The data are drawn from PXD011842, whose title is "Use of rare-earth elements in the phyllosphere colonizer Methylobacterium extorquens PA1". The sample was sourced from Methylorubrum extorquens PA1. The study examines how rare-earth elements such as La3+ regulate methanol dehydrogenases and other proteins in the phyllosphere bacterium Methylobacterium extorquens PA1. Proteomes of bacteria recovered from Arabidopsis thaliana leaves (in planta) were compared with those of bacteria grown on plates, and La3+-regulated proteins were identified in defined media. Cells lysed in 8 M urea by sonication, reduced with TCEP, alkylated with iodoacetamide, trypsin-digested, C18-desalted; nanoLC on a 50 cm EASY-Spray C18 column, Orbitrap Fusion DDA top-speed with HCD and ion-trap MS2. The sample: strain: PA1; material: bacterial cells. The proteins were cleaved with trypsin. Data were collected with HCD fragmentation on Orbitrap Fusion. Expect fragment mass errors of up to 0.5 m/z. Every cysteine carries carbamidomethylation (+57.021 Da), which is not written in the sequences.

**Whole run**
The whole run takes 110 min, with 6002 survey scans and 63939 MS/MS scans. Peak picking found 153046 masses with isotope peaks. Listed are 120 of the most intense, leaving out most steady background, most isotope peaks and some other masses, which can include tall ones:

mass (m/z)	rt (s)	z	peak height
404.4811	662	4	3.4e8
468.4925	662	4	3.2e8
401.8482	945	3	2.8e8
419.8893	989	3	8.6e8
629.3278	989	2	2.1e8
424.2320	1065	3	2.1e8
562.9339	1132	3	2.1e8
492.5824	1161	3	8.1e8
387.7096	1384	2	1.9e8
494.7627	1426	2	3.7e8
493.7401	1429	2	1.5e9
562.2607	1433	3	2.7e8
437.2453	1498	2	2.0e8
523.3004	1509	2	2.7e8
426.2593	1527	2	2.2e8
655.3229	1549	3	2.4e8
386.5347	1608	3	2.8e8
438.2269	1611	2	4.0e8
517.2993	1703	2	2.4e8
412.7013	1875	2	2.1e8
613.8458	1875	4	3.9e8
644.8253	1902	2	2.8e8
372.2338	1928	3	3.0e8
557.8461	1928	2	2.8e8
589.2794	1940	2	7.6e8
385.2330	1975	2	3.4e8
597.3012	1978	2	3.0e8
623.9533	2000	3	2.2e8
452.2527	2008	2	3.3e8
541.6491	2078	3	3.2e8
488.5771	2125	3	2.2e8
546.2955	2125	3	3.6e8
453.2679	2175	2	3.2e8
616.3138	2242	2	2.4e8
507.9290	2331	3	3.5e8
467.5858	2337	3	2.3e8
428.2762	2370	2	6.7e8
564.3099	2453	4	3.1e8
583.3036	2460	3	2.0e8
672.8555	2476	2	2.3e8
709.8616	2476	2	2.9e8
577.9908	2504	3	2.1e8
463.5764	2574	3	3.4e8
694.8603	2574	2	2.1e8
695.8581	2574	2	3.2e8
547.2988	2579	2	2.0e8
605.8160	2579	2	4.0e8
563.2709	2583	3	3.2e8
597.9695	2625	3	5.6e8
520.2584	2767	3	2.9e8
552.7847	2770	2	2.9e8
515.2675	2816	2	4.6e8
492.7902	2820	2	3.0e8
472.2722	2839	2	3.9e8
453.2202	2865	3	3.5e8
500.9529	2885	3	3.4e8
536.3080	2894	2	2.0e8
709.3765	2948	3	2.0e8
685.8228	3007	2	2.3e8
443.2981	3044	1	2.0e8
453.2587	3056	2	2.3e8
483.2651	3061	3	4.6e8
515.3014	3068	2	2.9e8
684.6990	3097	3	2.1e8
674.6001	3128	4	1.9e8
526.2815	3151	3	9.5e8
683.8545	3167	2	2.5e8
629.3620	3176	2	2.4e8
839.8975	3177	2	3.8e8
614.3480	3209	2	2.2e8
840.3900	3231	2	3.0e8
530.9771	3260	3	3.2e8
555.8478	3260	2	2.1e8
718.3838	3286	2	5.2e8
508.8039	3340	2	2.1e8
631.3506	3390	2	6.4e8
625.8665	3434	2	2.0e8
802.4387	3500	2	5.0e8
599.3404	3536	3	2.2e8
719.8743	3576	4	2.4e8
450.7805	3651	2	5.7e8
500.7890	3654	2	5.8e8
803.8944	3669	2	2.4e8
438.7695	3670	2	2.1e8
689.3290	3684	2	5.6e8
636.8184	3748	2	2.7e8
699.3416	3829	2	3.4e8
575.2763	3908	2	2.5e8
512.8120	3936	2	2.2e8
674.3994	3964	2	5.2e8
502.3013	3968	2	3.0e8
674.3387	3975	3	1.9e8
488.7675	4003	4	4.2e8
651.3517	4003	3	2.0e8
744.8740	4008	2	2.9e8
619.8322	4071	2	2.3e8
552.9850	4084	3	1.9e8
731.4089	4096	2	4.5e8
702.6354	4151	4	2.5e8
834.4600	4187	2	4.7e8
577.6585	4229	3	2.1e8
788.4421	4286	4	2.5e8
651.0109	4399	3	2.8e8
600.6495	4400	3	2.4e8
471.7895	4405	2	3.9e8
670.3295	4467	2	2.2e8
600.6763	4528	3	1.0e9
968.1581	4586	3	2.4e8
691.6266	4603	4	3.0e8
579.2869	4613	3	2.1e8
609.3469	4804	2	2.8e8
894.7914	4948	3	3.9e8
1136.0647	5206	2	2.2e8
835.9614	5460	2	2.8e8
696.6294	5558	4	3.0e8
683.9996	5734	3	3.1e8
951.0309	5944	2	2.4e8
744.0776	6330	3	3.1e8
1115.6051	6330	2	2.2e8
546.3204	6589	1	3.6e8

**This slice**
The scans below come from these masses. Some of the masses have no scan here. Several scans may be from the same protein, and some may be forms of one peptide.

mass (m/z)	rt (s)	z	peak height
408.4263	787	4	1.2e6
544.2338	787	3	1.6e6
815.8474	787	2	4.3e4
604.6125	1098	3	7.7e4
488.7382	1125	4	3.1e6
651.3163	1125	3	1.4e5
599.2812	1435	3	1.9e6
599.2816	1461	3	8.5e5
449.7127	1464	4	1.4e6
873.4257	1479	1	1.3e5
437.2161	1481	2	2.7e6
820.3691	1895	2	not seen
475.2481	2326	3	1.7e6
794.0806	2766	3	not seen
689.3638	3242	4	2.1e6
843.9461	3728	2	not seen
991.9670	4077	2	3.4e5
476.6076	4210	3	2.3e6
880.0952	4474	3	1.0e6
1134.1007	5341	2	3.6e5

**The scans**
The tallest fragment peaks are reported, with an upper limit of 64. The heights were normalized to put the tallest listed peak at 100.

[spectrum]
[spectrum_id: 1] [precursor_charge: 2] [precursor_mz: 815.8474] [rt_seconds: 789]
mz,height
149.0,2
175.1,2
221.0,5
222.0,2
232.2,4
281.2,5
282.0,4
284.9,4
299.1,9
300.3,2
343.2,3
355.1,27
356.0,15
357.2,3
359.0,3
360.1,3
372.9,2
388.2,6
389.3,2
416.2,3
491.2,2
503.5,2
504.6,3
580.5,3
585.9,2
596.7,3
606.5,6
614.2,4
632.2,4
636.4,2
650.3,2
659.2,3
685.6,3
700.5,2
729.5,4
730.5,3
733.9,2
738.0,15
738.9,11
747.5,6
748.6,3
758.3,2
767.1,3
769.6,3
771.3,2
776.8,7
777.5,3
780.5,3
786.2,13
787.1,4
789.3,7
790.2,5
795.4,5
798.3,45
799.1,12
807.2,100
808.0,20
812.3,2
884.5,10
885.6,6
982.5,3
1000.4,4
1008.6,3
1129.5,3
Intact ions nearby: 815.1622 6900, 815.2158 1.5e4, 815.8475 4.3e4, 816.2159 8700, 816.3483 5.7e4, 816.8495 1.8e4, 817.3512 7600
Proposed peptide: GYGGRDYDDEDRGR
Confidence: 0.99
Protein: Uncharacterized protein (BK022_08540, A0A1S1P1Z0, Methylorubrum extorquens)
Annotated peaks: 807.2 [precursor-H2O++] | 884.5 [b8] | 885.6 [b8 iso1] | 747.5 [y6] | 388.2 [y3] | 606.5 [b6] | 221.0 [b2] | 232.2 [y2] | 748.6 [y6 iso1] | 982.5 [b9-NH3] | 769.6 [b7] | 503.5 [y4] | 175.1 [y1] | 491.2 [b5] | 389.3 [y3 iso1]

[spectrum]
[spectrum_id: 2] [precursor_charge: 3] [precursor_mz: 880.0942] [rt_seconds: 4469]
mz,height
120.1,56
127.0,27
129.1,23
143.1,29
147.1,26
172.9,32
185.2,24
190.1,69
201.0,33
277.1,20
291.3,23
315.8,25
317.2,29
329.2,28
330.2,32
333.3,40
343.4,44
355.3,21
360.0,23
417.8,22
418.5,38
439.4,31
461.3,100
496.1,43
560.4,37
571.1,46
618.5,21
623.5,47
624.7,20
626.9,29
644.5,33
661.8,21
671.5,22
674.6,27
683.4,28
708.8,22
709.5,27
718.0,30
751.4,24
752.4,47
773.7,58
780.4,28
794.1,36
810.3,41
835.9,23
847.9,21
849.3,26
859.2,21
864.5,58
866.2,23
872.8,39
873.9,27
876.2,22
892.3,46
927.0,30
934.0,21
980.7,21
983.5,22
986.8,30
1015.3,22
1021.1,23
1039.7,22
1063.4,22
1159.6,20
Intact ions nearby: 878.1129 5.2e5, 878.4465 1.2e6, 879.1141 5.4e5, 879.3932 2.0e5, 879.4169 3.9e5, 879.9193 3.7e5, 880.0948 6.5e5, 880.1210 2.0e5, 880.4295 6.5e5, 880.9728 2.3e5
Proposed peptide: AIEWREDSMSTQFANVVNVQGTR
Confidence: 0.90
Protein: DUF3467 domain-containing protein (BK022_03055, A0A1S1P4G4, Methylorubrum extorquens)
Annotated peaks: 461.3 [y4] | 773.7 [y7] | 120.1 [F immonium] | 333.3 [y3] | 872.8 [y8] | 560.4 [y5] | 986.8 [y9] | 674.6 [y6] | 873.9 [y8 iso1] | 185.2 [b2] | 983.5 [b17++ or y18-H2O++] | 1039.7 [y10-H2O]

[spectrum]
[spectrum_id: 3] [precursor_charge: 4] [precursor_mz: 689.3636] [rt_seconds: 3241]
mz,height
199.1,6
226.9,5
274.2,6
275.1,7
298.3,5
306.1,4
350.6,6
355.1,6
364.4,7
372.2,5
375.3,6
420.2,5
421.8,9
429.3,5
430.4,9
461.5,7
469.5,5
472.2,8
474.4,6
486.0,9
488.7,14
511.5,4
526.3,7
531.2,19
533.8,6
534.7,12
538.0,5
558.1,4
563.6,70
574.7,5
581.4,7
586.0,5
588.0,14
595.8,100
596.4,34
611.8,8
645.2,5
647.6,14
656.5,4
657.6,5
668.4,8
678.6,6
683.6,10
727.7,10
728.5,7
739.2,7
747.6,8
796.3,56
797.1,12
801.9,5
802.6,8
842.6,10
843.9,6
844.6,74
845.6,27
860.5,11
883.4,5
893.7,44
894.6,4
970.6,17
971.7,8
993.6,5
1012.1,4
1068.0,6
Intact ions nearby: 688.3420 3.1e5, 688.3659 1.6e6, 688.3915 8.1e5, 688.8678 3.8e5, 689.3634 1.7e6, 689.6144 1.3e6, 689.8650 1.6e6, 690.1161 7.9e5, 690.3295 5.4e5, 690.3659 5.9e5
Proposed peptide: AFRIPAADQPPPEAATAEAPPRPEVR
Confidence: 0.99
Protein: TIGR01620 family protein (KEC54_10130, A0AAX3WKE1, Methylorubrum extorquens)
Annotated peaks: 595.8 [y17+++] | 844.6 [y16++] | 563.6 [y16+++] | 796.3 [y15++] | 531.2 [y15+++] | 970.6 [b9] | 647.6 [y12++] | 488.7 [b4] | 534.7 [b10++] | 727.7 [b7] | 842.6 [b8] | 421.8 [b8++] | 486.0 [b9++] | 747.6 [y14++] | 971.7 [b9 iso1] | 274.2 [y2] | 375.3 [b3]

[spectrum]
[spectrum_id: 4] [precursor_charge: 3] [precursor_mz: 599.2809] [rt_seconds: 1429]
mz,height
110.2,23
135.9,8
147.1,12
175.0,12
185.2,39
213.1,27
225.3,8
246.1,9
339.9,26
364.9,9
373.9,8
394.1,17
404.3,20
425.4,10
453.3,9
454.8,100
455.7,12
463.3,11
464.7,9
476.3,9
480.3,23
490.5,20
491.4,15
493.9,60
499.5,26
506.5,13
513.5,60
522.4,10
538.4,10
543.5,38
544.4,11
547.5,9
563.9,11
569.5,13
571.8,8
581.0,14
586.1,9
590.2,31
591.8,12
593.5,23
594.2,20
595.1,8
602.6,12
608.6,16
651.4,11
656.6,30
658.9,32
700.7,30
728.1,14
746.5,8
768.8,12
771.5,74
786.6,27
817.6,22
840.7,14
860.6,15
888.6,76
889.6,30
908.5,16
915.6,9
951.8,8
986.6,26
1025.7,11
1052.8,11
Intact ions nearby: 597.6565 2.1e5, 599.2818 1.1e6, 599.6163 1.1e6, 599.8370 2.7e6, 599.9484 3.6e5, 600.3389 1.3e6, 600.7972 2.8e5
Proposed peptide: RGQMESGAAHYQTFGR
Confidence: 0.99
Protein: Uncharacterized protein (BK022_08540, A0A1S1P1Z0, Methylorubrum extorquens)
Annotated peaks: 454.8 [y7++] | 888.6 [b9] | 771.5 [y6] | 513.5 [b10++] | 658.9 [b12++] | 889.6 [b9 iso1] | 480.3 [y4] | 110.2 [H immonium] | 593.5 [precursor-H2O+++] | 817.6 [b8] | 490.5 [y8++] | 608.6 [y5] | 908.5 [y7] | 728.1 [y13++] | 602.6 [b5] | 1025.7 [b10] | 463.3 [y4-NH3] | 586.1 [b11-H2O++] | 373.9 [b7++] | 746.5 [b7]

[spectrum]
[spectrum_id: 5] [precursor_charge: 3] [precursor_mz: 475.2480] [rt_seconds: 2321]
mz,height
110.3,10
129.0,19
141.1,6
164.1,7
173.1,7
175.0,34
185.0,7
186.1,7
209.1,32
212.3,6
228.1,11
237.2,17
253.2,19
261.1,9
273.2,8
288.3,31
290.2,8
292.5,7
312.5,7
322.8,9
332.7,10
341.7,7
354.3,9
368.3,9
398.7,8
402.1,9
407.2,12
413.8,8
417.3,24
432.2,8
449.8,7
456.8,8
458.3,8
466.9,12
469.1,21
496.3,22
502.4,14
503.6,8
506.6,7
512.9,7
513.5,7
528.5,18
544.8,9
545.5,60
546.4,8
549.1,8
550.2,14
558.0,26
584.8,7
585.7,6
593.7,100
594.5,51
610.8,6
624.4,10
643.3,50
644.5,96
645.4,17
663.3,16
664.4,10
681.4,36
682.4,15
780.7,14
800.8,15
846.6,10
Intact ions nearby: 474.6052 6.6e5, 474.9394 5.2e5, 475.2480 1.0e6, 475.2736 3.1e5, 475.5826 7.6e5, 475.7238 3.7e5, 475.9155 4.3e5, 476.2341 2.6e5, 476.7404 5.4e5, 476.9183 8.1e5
Proposed peptide: DHTAAQGVVQELR
Confidence: 0.99
Protein: TIGR01620 family protein (KEC54_10130, A0AAX3WKE1, Methylorubrum extorquens)
Annotated peaks: 644.5 [y5] | 545.5 [y4] | 681.4 [b7] | 175.0 [y1] | 288.3 [y2] | 417.3 [y3] | 496.3 [b5] | 253.2 [b2] | 645.4 [y5 iso1] | 682.4 [b7 iso1] | 407.2 [b4-H2O] | 110.3 [H immonium] | 624.4 [b6] | 322.8 [y5++] | 354.3 [b3] | 546.4 [y4 iso1] | 273.2 [y4++]

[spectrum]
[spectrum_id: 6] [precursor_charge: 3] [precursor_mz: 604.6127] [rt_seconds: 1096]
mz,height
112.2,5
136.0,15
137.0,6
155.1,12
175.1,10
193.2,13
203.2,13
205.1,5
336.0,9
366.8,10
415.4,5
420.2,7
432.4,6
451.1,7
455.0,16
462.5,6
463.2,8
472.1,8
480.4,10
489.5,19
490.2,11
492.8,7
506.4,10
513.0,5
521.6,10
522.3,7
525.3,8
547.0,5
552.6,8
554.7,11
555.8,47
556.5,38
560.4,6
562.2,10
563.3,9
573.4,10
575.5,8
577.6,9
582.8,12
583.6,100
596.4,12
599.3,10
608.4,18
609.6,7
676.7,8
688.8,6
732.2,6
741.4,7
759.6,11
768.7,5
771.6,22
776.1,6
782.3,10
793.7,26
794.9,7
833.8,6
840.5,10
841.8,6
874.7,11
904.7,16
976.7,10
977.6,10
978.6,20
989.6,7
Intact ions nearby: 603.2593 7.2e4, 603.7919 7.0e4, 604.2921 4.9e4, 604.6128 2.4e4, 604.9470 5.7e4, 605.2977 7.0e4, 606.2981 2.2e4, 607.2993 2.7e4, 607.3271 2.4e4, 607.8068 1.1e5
Relative to scan 4, the neutral mass is about 16.00 Da heavier. Shared peaks include scan 4's y4, y5, y6 and y7++. Shifted by that mass, divided by the ion's charge: scan 4's b9 to 904.7, b10++ to 521.6.
Proposed peptide: RGQM[+15.9949]ESGAAHYQTFGR
Confidence: 0.98
Protein: Uncharacterized protein (BK022_08540, A0A1S1P1Z0, Methylorubrum extorquens)
Annotated peaks: 771.6 [y6] | 489.5 [b4] | 608.4 [y5] | 904.7 [b9] | 455.0 [y7++] | 136.0 [Y immonium] | 554.7 [y10++] | 480.4 [y4] | 175.1 [y1] | 521.6 [b10++] | 462.5 [y4-H2O]

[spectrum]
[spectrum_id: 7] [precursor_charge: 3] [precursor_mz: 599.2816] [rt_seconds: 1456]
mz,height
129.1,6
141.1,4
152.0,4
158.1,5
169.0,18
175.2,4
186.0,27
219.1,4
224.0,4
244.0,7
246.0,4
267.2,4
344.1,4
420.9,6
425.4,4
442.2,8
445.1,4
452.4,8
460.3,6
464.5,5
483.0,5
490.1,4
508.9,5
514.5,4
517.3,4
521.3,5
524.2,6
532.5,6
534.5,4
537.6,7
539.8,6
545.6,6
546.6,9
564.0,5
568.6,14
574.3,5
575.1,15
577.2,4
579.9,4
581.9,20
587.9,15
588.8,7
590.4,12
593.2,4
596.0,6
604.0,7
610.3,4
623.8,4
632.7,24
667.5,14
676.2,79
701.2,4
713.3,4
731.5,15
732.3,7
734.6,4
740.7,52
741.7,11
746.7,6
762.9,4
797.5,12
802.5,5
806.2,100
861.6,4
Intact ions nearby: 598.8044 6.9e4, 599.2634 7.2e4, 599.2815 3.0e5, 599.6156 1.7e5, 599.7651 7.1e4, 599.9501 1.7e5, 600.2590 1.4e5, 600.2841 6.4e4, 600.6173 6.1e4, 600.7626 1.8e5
Proposed peptide: GQMESGAAHYQTFGRR
Confidence: 0.99
Protein: Uncharacterized protein (BK022_08540, A0A1S1P1Z0, Methylorubrum extorquens)
Annotated peaks: 806.2 [y14++] | 676.2 [y12++] | 740.7 [y13++] | 186.0 [b2] | 632.7 [y11++] | 169.0 [b2-NH3] | 731.5 [y13-H2O++] | 568.6 [y9++] | 590.4 [b6] | 604.0 [y10++] | 175.2 [y1]

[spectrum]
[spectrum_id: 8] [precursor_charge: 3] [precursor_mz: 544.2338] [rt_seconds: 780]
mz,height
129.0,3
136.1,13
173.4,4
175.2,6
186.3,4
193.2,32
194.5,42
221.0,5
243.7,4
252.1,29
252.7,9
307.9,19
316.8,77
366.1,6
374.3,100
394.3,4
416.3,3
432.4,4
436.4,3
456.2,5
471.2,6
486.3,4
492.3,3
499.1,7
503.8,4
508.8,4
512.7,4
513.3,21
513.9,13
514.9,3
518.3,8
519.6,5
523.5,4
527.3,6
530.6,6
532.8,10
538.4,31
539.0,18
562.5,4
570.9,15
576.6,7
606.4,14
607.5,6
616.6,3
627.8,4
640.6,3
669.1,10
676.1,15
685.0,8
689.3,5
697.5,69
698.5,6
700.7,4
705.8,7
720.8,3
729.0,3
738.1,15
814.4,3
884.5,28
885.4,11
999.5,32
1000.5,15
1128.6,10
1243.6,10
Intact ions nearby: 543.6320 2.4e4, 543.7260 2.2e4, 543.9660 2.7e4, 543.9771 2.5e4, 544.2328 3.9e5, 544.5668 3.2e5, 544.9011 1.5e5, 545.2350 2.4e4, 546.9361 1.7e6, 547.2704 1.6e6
The same neutral mass as scan 1, in a different charge state and at about the same time. Recurring here: that scan's b6, b8 and y1.
Proposed peptide: GYGGRDYDDEDRGR
Confidence: 0.99
Protein: Uncharacterized protein (BK022_08540, A0A1S1P1Z0, Methylorubrum extorquens)
Annotated peaks: 374.3 [y6++] | 316.8 [y5++] | 999.5 [b9] | 193.2 [a2] | 538.4 [precursor-H2O+++] | 884.5 [b8] | 513.3 [y8++] | 570.9 [y9++] | 1000.5 [b9 iso1] | 606.4 [b6] | 136.1 [Y immonium] | 885.4 [b8 iso1] | 1128.6 [b10] | 1243.6 [b11] | 175.2 [y1] | 607.5 [b6 iso1] | 700.7 [b12++] | 729.0 [b13++]

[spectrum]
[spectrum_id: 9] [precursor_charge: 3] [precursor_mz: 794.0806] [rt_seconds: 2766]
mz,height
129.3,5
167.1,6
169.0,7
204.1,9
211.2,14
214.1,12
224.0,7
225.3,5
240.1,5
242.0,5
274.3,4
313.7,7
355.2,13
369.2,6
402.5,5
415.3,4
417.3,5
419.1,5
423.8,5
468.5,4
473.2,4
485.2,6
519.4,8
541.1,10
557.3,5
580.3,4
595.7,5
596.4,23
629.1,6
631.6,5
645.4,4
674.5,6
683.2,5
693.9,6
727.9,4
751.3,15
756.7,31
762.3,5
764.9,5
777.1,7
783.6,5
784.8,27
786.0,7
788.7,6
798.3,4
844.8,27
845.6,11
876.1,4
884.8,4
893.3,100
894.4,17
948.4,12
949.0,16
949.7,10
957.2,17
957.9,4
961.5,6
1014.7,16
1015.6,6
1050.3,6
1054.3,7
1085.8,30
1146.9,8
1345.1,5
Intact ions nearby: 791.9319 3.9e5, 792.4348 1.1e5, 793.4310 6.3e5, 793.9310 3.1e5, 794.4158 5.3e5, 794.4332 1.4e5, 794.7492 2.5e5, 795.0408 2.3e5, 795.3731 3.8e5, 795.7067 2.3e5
Against scan 3, the neutral mass is about 374.21 Da lighter. Shared peaks include scan 3's y2 and y16++. Moved by the same mass: that scan's b9 to 596.4 (b6 here).
Proposed peptide: IPAADQPPPEAATAEAPPRPEVR
Confidence: 0.90
Protein: TIGR01620 family protein (KEC54_10130, A0AAX3WKE1, Methylorubrum extorquens)
Annotated peaks: 893.3 [y17++] | 756.7 [y22+++] | 1085.8 [y21++] | 844.8 [y16++] | 596.4 [b6] | 957.2 [y18++] | 1014.7 [y19++] | 211.2 [b2] | 948.4 [y18-H2O++ or y18-NH3++] | 1054.3 [b21++] | 683.2 [y13++] | 274.3 [y2]

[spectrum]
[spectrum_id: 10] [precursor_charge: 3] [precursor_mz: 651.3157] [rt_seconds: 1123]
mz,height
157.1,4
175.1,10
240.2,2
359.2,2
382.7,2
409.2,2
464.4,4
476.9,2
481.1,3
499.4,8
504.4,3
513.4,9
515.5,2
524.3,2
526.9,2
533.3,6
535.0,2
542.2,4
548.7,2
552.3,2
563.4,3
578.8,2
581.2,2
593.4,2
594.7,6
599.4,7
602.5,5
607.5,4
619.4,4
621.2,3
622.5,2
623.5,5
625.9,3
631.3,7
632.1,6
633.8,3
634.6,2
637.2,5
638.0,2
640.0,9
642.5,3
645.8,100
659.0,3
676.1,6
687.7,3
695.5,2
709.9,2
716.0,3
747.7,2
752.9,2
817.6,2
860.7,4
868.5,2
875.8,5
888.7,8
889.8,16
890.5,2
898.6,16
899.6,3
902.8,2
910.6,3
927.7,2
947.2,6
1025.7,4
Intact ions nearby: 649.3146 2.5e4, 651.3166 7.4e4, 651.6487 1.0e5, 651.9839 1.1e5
Relative to scan 4, the neutral mass is about 156.10 Da heavier. The peaks in common include scan 4's b5, b8, b9, b10, b10++ and b12++. Shifted by that mass: that scan's y6 to 927.7 (y7 here).
Proposed peptide: RGQMESGAAHYQTFGRR
Confidence: 0.99
Protein: Uncharacterized protein (BK022_08540, A0A1S1P1Z0, Methylorubrum extorquens)
Annotated peaks: 645.8 [precursor-H2O+++] | 889.8 [b16++ or y16-H2O++] | 898.6 [y16++] | 175.1 [y1] | 513.4 [b10++] | 888.7 [b9] | 676.1 [y12++] | 602.5 [b5] | 1025.7 [b10] | 659.0 [b12++] | 910.6 [y7-NH3] | 817.6 [b8] | 927.7 [y7]

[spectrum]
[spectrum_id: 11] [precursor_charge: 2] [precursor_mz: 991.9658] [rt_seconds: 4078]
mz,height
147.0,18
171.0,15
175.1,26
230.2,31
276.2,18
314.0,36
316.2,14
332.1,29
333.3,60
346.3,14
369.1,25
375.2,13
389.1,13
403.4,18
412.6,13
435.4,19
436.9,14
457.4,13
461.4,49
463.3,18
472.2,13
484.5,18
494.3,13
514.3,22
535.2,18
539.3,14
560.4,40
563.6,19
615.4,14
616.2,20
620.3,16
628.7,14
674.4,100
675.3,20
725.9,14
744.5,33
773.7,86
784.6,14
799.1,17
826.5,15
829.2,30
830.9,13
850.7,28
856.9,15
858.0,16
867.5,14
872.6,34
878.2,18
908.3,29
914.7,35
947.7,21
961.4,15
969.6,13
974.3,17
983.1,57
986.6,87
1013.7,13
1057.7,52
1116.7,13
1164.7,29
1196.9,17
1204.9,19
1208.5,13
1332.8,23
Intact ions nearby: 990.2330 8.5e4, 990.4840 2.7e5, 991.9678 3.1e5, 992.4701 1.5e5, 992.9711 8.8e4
Relative to scan 2, this peptide measures about 655.34 Da lighter. Shared peaks include scan 2's y3, y4, y5, y6, y7, y8 and y9.
Proposed peptide: EDSMSTQFANVVNVQGTR
Confidence: 0.99
Protein: DUF3467 domain-containing protein (BK022_03055, A0A1S1P4G4, Methylorubrum extorquens)
Annotated peaks: 674.4 [y6] | 986.6 [y9] | 773.7 [y7] | 333.3 [y3] | 983.1 [precursor-H2O++] | 1057.7 [y10] | 461.4 [y4] | 560.4 [y5] | 872.6 [y8] | 908.3 [b8-H2O] | 332.1 [b3] | 175.1 [y1] | 1332.8 [y12] | 675.3 [y6 iso1] | 276.2 [y2] | 463.3 [b4] | 826.5 [y15++] | 316.2 [y3-NH3]

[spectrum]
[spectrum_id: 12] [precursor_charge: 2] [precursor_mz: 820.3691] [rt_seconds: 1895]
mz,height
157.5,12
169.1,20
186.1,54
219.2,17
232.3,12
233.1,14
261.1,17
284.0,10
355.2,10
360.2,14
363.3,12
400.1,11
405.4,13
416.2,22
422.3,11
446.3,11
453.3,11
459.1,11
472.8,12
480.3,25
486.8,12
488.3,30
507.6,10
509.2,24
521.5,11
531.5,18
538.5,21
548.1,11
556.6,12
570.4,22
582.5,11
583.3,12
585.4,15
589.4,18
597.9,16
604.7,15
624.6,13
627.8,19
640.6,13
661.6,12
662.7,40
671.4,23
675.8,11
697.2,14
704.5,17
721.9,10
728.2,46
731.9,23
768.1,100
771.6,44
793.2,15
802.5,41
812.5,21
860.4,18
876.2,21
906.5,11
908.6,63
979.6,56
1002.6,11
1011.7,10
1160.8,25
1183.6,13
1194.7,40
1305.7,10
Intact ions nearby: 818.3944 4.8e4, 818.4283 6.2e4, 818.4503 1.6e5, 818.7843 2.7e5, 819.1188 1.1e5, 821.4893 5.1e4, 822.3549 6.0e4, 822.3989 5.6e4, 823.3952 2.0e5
Against scan 4, this peptide measures about 156.10 Da lighter. The peaks in common include that scan's y4, y6, y7 and y13++. Moved by the same mass: scan 4's b5 to 446.3 (b4 here).
Proposed peptide: GQMESGAAHYQTFGR
Confidence: 0.99
Protein: Uncharacterized protein (BK022_08540, A0A1S1P1Z0, Methylorubrum extorquens)
Annotated peaks: 908.6 [y7] | 979.6 [y8] | 186.1 [b2] | 728.2 [y13++] | 771.6 [y6] | 662.7 [y12++] | 1194.7 [y11] | 480.3 [y4] | 1160.8 [b11] | 169.1 [b2-NH3] | 597.9 [y11++] | 232.3 [y2] | 446.3 [b4] | 1305.7 [y12-H2O]

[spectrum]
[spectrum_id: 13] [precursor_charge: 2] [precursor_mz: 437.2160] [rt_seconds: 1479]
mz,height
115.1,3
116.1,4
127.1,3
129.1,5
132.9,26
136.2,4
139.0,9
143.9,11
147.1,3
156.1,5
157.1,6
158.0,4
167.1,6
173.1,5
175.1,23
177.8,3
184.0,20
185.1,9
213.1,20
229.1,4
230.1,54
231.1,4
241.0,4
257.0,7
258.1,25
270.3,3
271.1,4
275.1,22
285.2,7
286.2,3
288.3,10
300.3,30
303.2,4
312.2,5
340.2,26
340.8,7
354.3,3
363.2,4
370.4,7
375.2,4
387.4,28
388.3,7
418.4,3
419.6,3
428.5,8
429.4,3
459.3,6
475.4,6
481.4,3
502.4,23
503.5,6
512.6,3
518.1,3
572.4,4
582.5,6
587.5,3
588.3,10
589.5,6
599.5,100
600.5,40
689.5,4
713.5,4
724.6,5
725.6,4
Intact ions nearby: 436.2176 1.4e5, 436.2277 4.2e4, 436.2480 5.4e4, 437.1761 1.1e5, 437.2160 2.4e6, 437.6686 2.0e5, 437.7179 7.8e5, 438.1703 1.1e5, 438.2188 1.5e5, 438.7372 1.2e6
Proposed peptide: CNPDVLR
Confidence: 0.99
Protein: Uncharacterized protein (BK022_08540, A0A1S1P1Z0, Methylorubrum extorquens)
Annotated peaks: 599.5 [y5] | 600.5 [y5 iso1] | 300.3 [y5++] | 387.4 [y3] | 132.9 [a1] | 258.1 [b2-NH3] | 502.4 [y4] | 175.1 [y1] | 275.1 [b2] | 288.3 [y2] | 388.3 [y3 iso1] | 370.4 [y3-NH3] | 157.1 [y1-H2O] | 503.5 [y4 iso1] | 713.5 [y6] | 354.3 [b3-H2O]

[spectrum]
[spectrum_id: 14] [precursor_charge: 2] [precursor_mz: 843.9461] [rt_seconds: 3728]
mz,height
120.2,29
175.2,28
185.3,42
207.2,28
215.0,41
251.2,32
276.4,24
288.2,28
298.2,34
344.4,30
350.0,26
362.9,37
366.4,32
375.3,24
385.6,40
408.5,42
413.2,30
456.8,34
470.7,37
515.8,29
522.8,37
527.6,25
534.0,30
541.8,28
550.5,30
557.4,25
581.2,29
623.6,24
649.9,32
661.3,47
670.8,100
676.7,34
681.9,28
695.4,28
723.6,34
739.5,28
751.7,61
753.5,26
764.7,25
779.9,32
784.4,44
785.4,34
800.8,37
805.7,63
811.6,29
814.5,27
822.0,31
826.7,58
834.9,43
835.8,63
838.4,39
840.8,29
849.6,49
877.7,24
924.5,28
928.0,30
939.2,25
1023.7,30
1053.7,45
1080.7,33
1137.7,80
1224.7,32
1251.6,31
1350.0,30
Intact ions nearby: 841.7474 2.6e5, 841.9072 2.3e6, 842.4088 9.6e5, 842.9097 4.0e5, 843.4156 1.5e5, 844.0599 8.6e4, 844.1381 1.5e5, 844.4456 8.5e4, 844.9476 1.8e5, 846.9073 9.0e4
Proposed peptide: LHSVLGGVLTEYENR
Confidence: 0.99
Protein: DUF3467 domain-containing protein (BK022_03055, A0A1S1P4G4, Methylorubrum extorquens)
Annotated peaks: 1137.7 [y10] | 835.8 [precursor-NH3++] | 834.9 [precursor-H2O++] | 1080.7 [y9] | 251.2 [b2] | 550.5 [b5] | 1350.0 [y12] | 1023.7 [y8] | 581.2 [y4] | 811.6 [y6] | 175.2 [y1] | 924.5 [y7]

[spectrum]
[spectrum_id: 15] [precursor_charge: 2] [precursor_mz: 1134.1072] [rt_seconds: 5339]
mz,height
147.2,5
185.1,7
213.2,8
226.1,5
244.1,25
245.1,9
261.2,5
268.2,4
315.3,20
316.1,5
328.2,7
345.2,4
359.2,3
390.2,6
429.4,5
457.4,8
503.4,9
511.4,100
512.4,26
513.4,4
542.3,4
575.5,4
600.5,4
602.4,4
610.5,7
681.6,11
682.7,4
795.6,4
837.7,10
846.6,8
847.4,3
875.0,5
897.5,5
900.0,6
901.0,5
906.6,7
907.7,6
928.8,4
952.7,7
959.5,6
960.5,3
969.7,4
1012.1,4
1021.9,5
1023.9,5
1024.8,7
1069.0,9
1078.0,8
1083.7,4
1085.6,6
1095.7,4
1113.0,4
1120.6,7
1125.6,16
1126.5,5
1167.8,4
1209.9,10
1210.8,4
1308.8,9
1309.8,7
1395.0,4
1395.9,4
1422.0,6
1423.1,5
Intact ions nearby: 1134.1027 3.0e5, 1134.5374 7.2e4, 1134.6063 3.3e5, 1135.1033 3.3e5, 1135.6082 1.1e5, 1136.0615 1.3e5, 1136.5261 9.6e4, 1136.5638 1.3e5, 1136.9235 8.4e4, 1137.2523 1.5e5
Proposed peptide: LVDEPYEIVDAADGVAVPVAPK
Confidence: 0.90
Protein: TIGR01620 family protein (KEC54_10130, A0AAX3WKE1, Methylorubrum extorquens)
Annotated peaks: 511.4 [y5] | 512.4 [y5 iso1] | 244.1 [y2] | 315.3 [y3] | 681.6 [y7] | 837.7 [y9] | 1209.9 [y13] | 1308.8 [y14] | 503.4 [y11-H2O++] | 1069.0 [y21-H2O++] | 457.4 [b4] | 846.6 [b7] | 213.2 [b2] | 610.5 [y6] | 328.2 [b3] | 952.7 [y10] | 1309.8 [y14 iso1] | 1422.0 [y15] | 959.5 [b8] | 1023.9 [y11] | 1423.1 [y15 iso1] | 429.4 [a4] | 147.2 [y1] | 1210.8 [y13 iso1] | 682.7 [y7 iso1] | 960.5 [b8 iso1]

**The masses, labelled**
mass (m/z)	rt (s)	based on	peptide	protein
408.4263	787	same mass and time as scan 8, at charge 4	GYGGRDYDDEDRGR	Uncharacterized protein (A0A1S1P1Z0)
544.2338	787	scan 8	GYGGRDYDDEDRGR	Uncharacterized protein (A0A1S1P1Z0)
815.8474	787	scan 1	GYGGRDYDDEDRGR	Uncharacterized protein (A0A1S1P1Z0)
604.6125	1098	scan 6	RGQM[+15.9949]ESGAAHYQTFGR	Uncharacterized protein (A0A1S1P1Z0)
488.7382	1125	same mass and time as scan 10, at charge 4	RGQMESGAAHYQTFGRR	Uncharacterized protein (A0A1S1P1Z0)
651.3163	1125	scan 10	RGQMESGAAHYQTFGRR	Uncharacterized protein (A0A1S1P1Z0)
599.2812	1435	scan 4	RGQMESGAAHYQTFGR	Uncharacterized protein (A0A1S1P1Z0)
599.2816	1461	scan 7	GQMESGAAHYQTFGRR	Uncharacterized protein (A0A1S1P1Z0)
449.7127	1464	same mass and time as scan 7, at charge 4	GQMESGAAHYQTFGRR	Uncharacterized protein (A0A1S1P1Z0)
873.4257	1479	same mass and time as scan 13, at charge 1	CNPDVLR	Uncharacterized protein (A0A1S1P1Z0)
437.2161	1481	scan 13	CNPDVLR	Uncharacterized protein (A0A1S1P1Z0)
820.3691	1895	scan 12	GQMESGAAHYQTFGR	Uncharacterized protein (A0A1S1P1Z0)
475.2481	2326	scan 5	DHTAAQGVVQELR	TIGR01620 family protein (A0AAX3WKE1)
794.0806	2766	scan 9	IPAADQPPPEAATAEAPPRPEVR	TIGR01620 family protein (A0AAX3WKE1)
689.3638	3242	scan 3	AFRIPAADQPPPEAATAEAPPRPEVR	TIGR01620 family protein (A0AAX3WKE1)
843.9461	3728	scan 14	LHSVLGGVLTEYENR	DUF3467 domain-containing protein (A0A1S1P4G4)
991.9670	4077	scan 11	EDSMSTQFANVVNVQGTR	DUF3467 domain-containing protein (A0A1S1P4G4)
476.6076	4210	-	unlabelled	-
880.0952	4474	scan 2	AIEWREDSMSTQFANVVNVQGTR	DUF3467 domain-containing protein (A0A1S1P4G4)
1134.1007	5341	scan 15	LVDEPYEIVDAADGVAVPVAPK	TIGR01620 family protein (A0AAX3WKE1)

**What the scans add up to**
- Scans 1, 4, 6, 7, 8, 10, 12 and 13: 6 peptides of Uncharacterized protein (BK022_08540, A0A1S1P1Z0, Methylorubrum extorquens). These scans cover residues 39-52, 74-80 and 84-100 of its 107 residues.
- Scans 2, 11 and 14: 3 peptides of DUF3467 domain-containing protein (BK022_03055, A0A1S1P4G4, Methylorubrum extorquens). These scans cover residues 15-37 and 76-90 of its 98 residues.
- Scans 3, 5, 9 and 15: 4 peptides of TIGR01620 family protein (KEC54_10130, A0AAX3WKE1, Methylorubrum extorquens). These scans cover residues 9-56 and 142-154 of its 340 residues.